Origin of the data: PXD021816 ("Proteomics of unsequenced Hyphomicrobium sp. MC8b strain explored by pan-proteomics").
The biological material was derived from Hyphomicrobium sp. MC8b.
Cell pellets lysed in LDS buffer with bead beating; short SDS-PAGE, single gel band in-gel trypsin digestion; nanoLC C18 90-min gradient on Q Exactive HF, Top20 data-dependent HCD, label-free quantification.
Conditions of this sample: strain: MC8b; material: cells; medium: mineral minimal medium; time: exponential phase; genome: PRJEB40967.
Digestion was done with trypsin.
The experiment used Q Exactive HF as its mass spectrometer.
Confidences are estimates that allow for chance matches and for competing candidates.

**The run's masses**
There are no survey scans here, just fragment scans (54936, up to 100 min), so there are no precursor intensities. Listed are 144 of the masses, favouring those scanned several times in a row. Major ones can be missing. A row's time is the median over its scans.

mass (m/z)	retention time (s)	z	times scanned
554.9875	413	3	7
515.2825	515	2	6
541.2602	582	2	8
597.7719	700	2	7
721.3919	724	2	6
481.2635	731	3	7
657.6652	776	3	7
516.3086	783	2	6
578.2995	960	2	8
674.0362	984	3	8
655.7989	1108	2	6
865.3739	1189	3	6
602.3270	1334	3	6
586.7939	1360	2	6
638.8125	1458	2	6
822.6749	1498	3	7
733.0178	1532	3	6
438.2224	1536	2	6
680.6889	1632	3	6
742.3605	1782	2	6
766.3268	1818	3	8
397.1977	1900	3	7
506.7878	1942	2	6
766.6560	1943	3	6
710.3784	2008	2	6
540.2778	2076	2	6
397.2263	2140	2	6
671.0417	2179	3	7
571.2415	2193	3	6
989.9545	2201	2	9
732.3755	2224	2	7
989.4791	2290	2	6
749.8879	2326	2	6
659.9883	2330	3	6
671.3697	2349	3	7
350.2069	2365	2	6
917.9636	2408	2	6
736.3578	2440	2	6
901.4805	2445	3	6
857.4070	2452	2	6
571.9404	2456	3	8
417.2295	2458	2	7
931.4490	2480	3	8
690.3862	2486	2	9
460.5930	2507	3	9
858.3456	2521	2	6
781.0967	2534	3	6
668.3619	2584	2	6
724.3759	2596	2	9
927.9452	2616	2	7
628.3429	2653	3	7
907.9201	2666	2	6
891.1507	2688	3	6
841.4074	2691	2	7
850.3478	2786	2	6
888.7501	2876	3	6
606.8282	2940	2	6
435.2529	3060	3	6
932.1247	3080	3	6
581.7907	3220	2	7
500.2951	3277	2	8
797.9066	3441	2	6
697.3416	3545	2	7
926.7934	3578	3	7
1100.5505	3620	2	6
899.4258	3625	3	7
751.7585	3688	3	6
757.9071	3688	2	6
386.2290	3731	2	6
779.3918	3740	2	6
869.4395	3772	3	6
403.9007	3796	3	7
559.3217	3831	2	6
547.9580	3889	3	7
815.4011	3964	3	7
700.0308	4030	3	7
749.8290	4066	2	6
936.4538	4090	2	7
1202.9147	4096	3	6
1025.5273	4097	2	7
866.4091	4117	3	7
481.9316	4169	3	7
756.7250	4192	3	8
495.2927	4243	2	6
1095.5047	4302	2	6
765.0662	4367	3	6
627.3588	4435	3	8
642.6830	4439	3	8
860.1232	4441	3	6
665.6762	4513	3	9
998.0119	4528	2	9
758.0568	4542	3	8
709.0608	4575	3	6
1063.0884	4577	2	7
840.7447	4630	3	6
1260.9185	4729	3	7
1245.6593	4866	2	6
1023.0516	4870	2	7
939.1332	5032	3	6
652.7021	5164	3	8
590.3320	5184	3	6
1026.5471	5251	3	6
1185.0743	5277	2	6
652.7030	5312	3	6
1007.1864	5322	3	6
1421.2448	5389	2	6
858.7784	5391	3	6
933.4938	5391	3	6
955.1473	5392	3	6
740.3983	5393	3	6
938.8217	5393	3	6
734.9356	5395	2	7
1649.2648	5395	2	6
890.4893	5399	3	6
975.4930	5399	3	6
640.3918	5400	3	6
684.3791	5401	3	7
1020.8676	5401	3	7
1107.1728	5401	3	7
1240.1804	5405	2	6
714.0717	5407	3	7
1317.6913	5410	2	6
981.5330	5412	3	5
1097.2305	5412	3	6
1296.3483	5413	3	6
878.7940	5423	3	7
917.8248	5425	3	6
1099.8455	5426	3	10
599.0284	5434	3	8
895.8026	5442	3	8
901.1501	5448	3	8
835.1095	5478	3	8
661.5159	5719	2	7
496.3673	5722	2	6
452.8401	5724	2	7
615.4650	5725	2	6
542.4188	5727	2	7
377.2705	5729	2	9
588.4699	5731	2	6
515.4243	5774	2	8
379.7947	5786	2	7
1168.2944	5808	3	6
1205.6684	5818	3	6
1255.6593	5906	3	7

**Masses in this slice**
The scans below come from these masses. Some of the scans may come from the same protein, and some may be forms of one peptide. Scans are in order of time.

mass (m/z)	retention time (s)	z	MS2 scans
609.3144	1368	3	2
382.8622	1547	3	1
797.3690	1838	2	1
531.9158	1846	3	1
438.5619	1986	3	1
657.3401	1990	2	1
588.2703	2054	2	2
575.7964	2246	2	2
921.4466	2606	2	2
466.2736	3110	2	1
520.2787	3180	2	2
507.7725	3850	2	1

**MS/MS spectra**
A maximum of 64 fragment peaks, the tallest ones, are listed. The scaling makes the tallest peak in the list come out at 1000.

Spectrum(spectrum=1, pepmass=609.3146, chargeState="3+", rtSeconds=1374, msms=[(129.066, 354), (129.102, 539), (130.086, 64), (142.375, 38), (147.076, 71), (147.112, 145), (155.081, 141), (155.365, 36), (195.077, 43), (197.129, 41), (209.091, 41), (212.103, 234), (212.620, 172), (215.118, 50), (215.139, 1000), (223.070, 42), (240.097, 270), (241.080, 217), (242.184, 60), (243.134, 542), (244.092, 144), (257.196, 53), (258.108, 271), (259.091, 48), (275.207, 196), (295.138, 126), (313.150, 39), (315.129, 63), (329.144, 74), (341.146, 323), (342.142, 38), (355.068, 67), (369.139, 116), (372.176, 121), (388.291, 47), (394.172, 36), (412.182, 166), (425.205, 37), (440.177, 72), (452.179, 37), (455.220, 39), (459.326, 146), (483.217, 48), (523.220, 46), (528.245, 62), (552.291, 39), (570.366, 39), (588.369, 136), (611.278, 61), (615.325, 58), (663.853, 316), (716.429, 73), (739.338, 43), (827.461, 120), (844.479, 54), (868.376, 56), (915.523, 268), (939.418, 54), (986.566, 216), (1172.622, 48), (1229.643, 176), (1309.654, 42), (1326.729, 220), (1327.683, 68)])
Peak annotations: y_1-H2O at 129.102 | y_1-NH3 at 130.086 | y_1 at 147.112 | int PGG at 212.103 | a_2 at 215.139 | int GEA-H2O at 240.097 | b_2 at 243.134 | int GGE at 244.092 | y_2-H2O at 257.196 | int GEA at 258.108 | y_2 at 275.207 | int GGEA at 315.129 | int AEQ at 329.144 | int PGGE at 341.146 | b_3 at 372.176 | y_3 at 388.291 | int EQPG at 412.182 | y_4 at 459.326 | y_12++ at 615.325 | y_13++ at 663.853 | y_8 at 915.523 | y_9 at 986.566 | y_11 at 1172.622 | y_12 at 1229.643
Assignment: LEEQPGGEAEQQAALKK
Confidence: very strong, 99%

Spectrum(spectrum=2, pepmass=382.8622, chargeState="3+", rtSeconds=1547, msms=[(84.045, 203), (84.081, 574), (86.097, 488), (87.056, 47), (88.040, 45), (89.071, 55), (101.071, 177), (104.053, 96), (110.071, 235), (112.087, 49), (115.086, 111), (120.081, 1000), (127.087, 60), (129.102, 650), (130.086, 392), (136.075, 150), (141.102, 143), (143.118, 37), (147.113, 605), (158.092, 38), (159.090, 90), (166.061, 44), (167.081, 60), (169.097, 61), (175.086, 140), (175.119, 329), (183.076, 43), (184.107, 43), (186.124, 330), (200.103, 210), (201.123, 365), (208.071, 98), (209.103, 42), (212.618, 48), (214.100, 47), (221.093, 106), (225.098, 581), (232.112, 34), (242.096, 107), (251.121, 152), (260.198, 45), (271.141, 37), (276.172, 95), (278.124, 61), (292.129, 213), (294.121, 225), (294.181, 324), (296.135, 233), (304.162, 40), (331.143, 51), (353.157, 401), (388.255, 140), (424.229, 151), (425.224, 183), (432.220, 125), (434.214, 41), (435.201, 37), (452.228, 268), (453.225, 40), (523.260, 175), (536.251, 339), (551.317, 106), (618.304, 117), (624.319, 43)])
Peak annotations: imm. Q-NH3 at 84.045 | imm. K-NH3 at 84.081 | imm. Q at 101.071 | imm. M at 104.053 | imm. H at 110.071 | imm. F at 120.081 | y_1-H2O at 129.102 | y_1-NH3 at 130.086 | y_1 at 147.113 | int AQ at 200.103 | int HA at 209.103 | b_2 at 225.098 | int AAQ at 271.141 | y_2-H2O at 276.172 | b_3-H2O at 278.124 | y_2 at 294.181 | b_3 at 296.135 | int AQM at 331.143 | b_4 at 353.157 | a_5 at 424.229 | y_3 at 425.224 | b_5-H2O at 434.214 | b_5 at 452.228 | b_6 at 523.260 | y_4-NH3 at 536.251 | y_5 at 624.319
Assignment: SHAGVAAQMFK
Confidence: very strong, 99%

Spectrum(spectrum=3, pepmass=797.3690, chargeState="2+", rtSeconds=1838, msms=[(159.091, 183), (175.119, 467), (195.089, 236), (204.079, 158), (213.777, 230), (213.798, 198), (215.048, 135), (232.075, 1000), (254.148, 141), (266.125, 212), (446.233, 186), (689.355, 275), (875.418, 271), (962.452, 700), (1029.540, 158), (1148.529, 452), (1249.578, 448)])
Peak annotations: imm. W at 159.091 | y_1 at 175.119 | a_2 at 204.079 | b_2 at 232.075 | y_4 at 446.233 | y_6 at 689.355 | y_8 at 875.418 | y_9 at 962.452 | y_10 at 1148.529 | y_11 at 1249.578
Assignment: AC(cam)ITWSADKDEAAR
Confidence: very strong, 99%

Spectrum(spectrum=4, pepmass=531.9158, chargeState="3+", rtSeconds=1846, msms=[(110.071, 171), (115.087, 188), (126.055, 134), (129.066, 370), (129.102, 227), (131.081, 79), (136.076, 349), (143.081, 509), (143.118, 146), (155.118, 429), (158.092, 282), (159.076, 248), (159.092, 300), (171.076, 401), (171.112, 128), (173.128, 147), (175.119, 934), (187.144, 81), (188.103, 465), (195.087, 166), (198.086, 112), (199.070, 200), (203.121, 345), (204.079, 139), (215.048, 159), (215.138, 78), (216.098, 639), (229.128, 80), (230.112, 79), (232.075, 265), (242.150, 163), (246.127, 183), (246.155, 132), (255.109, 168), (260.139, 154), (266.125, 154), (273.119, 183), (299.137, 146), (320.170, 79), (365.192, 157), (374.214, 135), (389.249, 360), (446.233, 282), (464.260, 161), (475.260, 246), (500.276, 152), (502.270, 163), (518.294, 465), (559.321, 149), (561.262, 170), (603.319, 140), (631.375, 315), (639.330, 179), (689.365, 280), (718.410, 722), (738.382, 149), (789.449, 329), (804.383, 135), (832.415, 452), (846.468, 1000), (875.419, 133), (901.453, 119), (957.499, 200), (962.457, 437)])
The same neutral mass as scan 3, in a different charge state and at about the same time. The peaks in common include scan 3's b_2, y_1, y_4, y_6, y_8 and y_9.
Peak annotations: y_1-NH3 at 158.092 | imm. W at 159.092 | y_1 at 175.119 | a_2 at 204.079 | y_2-NH3 at 229.128 | b_2 at 232.075 | y_2 at 246.155 | y_4 at 446.233 | y_5 at 561.262 | y_6 at 689.365 | y_7 at 804.383 | y_8 at 875.419 | y_9 at 962.457
Assignment: AC(cam)ITWSADKDEAAR
Confidence: very strong, 99%

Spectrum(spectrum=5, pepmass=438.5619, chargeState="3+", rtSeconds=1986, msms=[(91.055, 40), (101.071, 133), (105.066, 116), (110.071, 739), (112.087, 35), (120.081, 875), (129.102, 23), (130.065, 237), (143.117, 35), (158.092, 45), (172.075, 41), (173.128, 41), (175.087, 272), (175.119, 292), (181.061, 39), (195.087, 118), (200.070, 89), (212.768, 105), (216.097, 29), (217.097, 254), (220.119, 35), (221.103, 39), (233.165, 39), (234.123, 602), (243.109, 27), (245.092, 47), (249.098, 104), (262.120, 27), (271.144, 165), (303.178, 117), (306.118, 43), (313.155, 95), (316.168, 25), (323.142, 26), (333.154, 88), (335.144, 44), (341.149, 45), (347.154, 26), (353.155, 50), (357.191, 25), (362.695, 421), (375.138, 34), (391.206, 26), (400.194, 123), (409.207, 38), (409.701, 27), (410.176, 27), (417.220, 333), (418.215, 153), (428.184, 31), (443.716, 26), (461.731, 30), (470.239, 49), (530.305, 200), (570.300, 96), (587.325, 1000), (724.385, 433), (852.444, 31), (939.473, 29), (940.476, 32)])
Peak annotations: imm. Q at 101.071 | imm. H at 110.071 | imm. R-NH3 at 112.087 | imm. F at 120.081 | y_1-NH3 at 158.092 | y_1 at 175.119 | int HG at 195.087 | int SQ at 216.097 | a_2 at 234.123 | int NGA at 243.109 | b_2-NH3 at 245.092 | b_2 at 262.120 | y_3 at 303.178 | int SQH-H2O at 335.144 | int SQH at 353.155 | b_3-H2O at 357.191 | y_7++ at 362.695 | y_4-NH3 at 400.194 | int SQHG at 410.176 | y_4 at 417.220 | y_8-NH3++ at 418.215 | y_9-NH3++ at 461.731 | y_9++ at 470.239 | y_5 at 530.305 | y_6-NH3 at 570.300 | y_6 at 587.325 | y_7 at 724.385 | y_8 at 852.444 | y_9 at 939.473 | y_9 M+1 at 940.476
Assignment: NFLSQHGINGAR
Confidence: very strong, 99%

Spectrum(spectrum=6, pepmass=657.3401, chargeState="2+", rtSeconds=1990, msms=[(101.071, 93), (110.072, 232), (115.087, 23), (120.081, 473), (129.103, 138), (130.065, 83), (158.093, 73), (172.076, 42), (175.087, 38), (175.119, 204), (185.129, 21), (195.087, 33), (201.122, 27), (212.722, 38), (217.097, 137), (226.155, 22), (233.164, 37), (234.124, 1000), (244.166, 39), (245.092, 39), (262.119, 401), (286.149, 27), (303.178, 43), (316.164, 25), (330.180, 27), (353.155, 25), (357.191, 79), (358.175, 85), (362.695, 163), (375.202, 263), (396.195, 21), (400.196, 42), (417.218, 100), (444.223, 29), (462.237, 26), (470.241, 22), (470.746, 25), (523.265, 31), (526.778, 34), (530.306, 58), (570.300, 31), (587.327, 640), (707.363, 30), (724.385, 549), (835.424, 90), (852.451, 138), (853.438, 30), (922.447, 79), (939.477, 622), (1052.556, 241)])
The same neutral mass as scan 5, at another charge and at about the same time. Shared peaks include scan 5's y_4, y_5, y_6, y_7, y_7++, y_8, y_9 and y_9++.
Peak annotations: imm. Q at 101.071 | imm. H at 110.072 | imm. F at 120.081 | y_1-NH3 at 158.093 | y_1 at 175.119 | int HG at 195.087 | int LS at 201.122 | a_2 at 234.124 | b_2-NH3 at 245.092 | b_2 at 262.119 | y_3-NH3 at 286.149 | y_3 at 303.178 | int SQH at 353.155 | b_3-H2O at 357.191 | b_3-NH3 at 358.175 | y_7++ at 362.695 | b_3 at 375.202 | y_4-NH3 at 400.196 | y_4 at 417.218 | b_4-H2O at 444.223 | b_4 at 462.237 | y_9++ at 470.241 | y_9++ M+1 at 470.746 | y_10++ at 526.778 | y_5 at 530.306 | y_6-NH3 at 570.300 | y_6 at 587.327 | y_7-NH3 at 707.363 | y_7 at 724.385 | y_8-NH3 at 835.424 | y_8 at 852.451 | y_9-NH3 at 922.447 | y_9 at 939.477 | y_10 at 1052.556
Assignment: NFLSQHGINGAR
Confidence: very strong, 99%

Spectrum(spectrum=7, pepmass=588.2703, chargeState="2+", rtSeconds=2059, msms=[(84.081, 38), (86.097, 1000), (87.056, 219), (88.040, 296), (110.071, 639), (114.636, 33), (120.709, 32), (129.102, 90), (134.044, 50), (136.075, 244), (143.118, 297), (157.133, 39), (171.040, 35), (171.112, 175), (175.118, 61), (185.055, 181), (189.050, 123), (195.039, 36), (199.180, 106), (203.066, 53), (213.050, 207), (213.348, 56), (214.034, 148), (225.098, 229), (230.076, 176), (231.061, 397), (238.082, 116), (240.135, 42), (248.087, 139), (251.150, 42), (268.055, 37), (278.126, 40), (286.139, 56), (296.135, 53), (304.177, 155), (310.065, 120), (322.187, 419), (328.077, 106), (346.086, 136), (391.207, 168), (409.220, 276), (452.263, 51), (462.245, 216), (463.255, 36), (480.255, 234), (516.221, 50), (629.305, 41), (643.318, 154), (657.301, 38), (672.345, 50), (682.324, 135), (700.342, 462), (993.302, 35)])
Peak annotations: imm. L/I at 86.097 | imm. N at 87.056 | imm. D at 88.040 | imm. H at 110.071 | y_1 at 134.044 | imm. Y at 136.075 | int GL-CO at 143.118 | a_2 at 157.133 | int GL at 171.112 | int HS at 225.098 | y_2-H2O at 230.076 | y_2-NH3 at 231.061 | y_2 at 248.087 | int LH at 251.150 | int HSA-H2O at 278.126 | int GLD at 286.139 | int HSA at 296.135 | b_3-H2O at 304.177 | b_3 at 322.187 | y_3-NH3 at 346.086 | b_4-H2O at 391.207 | b_4 at 409.220 | a_5 at 452.263 | b_5-H2O at 462.245 | b_5 at 480.255 | b_6 at 643.318 | a_7 at 672.345 | b_7-H2O at 682.324 | b_7 at 700.342
Assignment: ALHSAYGLDND
Confidence: very strong, 99%

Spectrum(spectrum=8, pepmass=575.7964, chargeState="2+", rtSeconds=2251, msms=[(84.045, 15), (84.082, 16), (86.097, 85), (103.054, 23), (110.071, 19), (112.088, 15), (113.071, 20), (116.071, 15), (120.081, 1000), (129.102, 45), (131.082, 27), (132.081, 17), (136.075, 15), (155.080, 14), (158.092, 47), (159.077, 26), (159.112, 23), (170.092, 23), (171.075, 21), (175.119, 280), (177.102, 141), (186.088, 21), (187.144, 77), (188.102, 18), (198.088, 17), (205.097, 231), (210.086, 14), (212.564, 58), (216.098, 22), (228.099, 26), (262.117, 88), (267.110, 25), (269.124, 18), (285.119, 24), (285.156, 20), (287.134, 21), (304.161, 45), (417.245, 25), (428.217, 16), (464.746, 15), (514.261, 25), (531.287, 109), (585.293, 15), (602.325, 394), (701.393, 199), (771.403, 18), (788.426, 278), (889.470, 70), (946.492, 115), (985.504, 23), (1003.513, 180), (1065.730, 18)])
Peak annotations: imm. E-H2O at 84.045 | imm. L/I at 86.097 | imm. R-NH3 at 112.088 | imm. F at 120.081 | int GT-CO at 131.082 | y_1-NH3 at 158.092 | int GT at 159.077 | y_1 at 175.119 | a_2 at 177.102 | int AN at 186.088 | int GGT-H2O at 198.088 | b_2 at 205.097 | int GGT at 216.098 | b_3 at 262.117 | int VAN at 285.156 | y_2-NH3 at 287.134 | y_2 at 304.161 | y_3 at 417.245 | y_9-H2O++ at 464.746 | y_4-NH3 at 514.261 | y_4 at 531.287 | y_5-NH3 at 585.293 | y_5 at 602.325 | y_6 at 701.393 | y_7-NH3 at 771.403 | y_7 at 788.426 | y_8 at 889.470 | y_9 at 946.492 | y_10-H2O at 985.504 | y_10 at 1003.513
Assignment: FGGTSVANIER
Confidence: very strong, 99%

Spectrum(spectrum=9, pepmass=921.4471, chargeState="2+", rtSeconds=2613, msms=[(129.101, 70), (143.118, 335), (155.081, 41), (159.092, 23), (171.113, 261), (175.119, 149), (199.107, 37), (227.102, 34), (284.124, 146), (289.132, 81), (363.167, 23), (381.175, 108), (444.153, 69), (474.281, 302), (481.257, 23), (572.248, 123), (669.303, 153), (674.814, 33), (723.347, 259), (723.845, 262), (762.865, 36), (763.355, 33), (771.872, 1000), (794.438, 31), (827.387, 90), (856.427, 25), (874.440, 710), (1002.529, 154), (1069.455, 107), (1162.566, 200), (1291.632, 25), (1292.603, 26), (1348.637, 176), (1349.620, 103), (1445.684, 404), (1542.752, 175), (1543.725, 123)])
Peak annotations: a_2 at 143.118 | int PG at 155.081 | imm. W at 159.092 | b_2 at 171.113 | y_1 at 175.119 | int PT at 199.107 | int EP at 227.102 | int PGE at 284.124 | int C(cam)K at 289.132 | int EPPG at 381.175 | int PGEC(cam) at 444.153 | int PGEC(cam)K at 572.248 | int PPGEC(cam)K at 669.303 | y_11++ at 674.814 | y_12++ at 723.347 | y_12++ M+1 at 723.845 | y_13-H2O++ at 762.865 | y_13-NH3++ at 763.355 | y_13++ at 771.872 | y_14-H2O++ at 827.387 | y_7-H2O at 856.427 | y_7 at 874.440 | y_8 at 1002.529 | y_9 at 1162.566 | y_11 at 1348.637 | y_12 at 1445.684 | y_13 at 1542.752
Assignment: AVEPPGEC(cam)KPTSEVWR
Confidence: very strong, 99%

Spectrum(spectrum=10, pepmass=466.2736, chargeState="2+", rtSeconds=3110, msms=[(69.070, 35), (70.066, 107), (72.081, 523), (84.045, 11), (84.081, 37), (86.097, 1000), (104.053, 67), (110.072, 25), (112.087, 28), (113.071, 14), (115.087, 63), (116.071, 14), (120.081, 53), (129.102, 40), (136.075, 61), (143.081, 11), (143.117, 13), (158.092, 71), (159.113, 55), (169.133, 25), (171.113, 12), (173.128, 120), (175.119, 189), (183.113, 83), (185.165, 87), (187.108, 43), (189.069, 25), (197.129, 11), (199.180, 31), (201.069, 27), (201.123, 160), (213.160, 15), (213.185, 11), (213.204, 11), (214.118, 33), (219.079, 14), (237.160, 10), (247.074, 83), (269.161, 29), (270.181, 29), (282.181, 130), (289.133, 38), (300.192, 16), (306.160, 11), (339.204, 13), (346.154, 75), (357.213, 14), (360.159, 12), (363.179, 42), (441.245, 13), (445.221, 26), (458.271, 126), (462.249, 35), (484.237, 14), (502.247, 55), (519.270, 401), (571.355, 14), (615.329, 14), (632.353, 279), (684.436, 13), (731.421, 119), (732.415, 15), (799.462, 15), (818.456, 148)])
Peak annotations: imm. V at 72.081 | imm. L/I at 86.097 | imm. M at 104.053 | imm. R-NH3 at 112.087 | int IG-CO at 143.117 | y_1-NH3 at 158.092 | int SV-CO at 159.113 | int IG at 171.113 | a_2 at 173.128 | y_1 at 175.119 | b_2-H2O at 183.113 | int VI-CO at 185.165 | int SV at 187.108 | int GM at 189.069 | b_2 at 201.123 | int VI at 213.160 | int GVG at 214.118 | int VIG at 270.181 | b_3-H2O at 282.181 | y_2-NH3 at 289.133 | b_3 at 300.192 | y_2 at 306.160 | y_3-NH3 at 346.154 | int SVIG at 357.213 | y_3 at 363.179 | y_4-NH3 at 445.221 | y_4 at 462.249 | y_5-NH3 at 502.247 | y_5 at 519.270 | y_6-NH3 at 615.329 | y_6 at 632.353 | y_7 at 731.421 | y_8 at 818.456
Assignment: ISVIGVGMR
Confidence: very strong, 99%

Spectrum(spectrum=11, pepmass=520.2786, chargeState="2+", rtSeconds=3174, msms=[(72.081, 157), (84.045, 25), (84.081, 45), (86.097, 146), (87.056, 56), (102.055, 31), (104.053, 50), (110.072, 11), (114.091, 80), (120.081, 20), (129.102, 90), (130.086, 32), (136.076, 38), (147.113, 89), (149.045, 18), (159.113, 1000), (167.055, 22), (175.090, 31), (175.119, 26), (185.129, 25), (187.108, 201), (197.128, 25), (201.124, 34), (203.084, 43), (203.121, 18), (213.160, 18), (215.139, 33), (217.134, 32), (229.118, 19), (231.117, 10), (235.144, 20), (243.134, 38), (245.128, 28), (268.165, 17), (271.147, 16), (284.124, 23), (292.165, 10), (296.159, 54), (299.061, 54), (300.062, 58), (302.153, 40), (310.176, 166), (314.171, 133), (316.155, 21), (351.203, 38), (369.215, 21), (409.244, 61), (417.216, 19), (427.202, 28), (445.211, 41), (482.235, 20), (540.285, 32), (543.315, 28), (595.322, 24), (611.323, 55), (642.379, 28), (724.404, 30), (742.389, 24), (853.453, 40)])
Peak annotations: imm. V at 72.081 | imm. E-H2O at 84.045 | imm. K-NH3 at 84.081 | imm. L/I at 86.097 | imm. E at 102.055 | imm. M at 104.053 | y_1-H2O at 129.102 | y_1-NH3 at 130.086 | imm. Y at 136.076 | y_1 at 147.113 | a_2 at 159.113 | int AM-CO at 175.090 | int LA at 185.129 | b_2 at 187.108 | int VE-CO at 201.124 | int AM at 203.084 | int MV-CO at 203.121 | int EL-CO at 215.139 | int VE at 229.118 | int MV at 231.117 | int EL at 243.134 | y_2-H2O at 292.165 | int ELA-H2O at 296.159 | int AMV at 302.153 | y_2 at 310.176 | int ELA at 314.171 | y_3 at 409.244 | int ELAM at 445.211 | y_4 at 540.285 | y_5 at 611.323 | y_6 at 724.404 | y_7 at 853.453
Assignment: SVELAMVYK
Confidence: very strong, 99%

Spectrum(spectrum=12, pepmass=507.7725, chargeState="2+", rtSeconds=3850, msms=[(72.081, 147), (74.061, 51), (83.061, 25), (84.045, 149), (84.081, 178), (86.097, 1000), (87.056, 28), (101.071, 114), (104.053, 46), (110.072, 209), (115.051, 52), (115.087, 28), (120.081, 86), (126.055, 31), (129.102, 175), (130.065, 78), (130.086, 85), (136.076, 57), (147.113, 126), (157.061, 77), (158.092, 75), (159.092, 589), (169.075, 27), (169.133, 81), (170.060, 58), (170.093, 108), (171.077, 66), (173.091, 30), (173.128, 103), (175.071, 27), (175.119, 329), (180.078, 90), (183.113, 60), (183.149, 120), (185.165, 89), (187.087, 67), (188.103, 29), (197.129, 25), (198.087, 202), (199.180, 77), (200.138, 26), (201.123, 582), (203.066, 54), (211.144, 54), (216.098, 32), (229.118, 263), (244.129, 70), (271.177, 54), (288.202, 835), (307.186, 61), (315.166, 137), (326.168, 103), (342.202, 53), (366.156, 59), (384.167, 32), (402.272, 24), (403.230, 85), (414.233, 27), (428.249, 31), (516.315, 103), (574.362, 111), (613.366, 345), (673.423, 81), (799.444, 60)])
Peak annotations: -
Assignment: unassigned

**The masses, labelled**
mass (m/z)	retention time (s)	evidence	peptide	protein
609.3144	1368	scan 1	LEEQPGGEAEQQAALKK	-
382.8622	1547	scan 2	SHAGVAAQMFK	Aspartokinase (A0A1I7NUD3)
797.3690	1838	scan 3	AC(cam)ITWSADKDEAAR	2-octaprenyl-3-methyl-6-methoxy-1,4-benzoquinol hydroxylase (A0A1I7NSY8)
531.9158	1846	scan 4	AC(cam)ITWSADKDEAAR	2-octaprenyl-3-methyl-6-methoxy-1,4-benzoquinol hydroxylase (A0A1I7NSY8)
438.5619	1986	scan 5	NFLSQHGINGAR	-
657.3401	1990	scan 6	NFLSQHGINGAR	-
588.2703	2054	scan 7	ALHSAYGLDND	Aspartokinase (A0A1I7NUD3)
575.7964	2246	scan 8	FGGTSVANIER	Aspartokinase (A0A1I7NUD3)
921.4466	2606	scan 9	AVEPPGEC(cam)KPTSEVWR	-
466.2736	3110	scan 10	ISVIGVGMR	Aspartokinase (A0A1I7NUD3)
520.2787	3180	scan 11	SVELAMVYK	Aspartokinase (A0A1I7NUD3)
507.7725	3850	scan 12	unlabelled	-

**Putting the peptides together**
- Scans 2, 7, 8, 10 and 11: 5 peptides of Aspartokinase (SAMN04488557_3642, A0A1I7NUD3, Hyphomicrobium facile). These scans cover residues 74-84, 282-290, 423-442 and 476-486 of its 486 residues.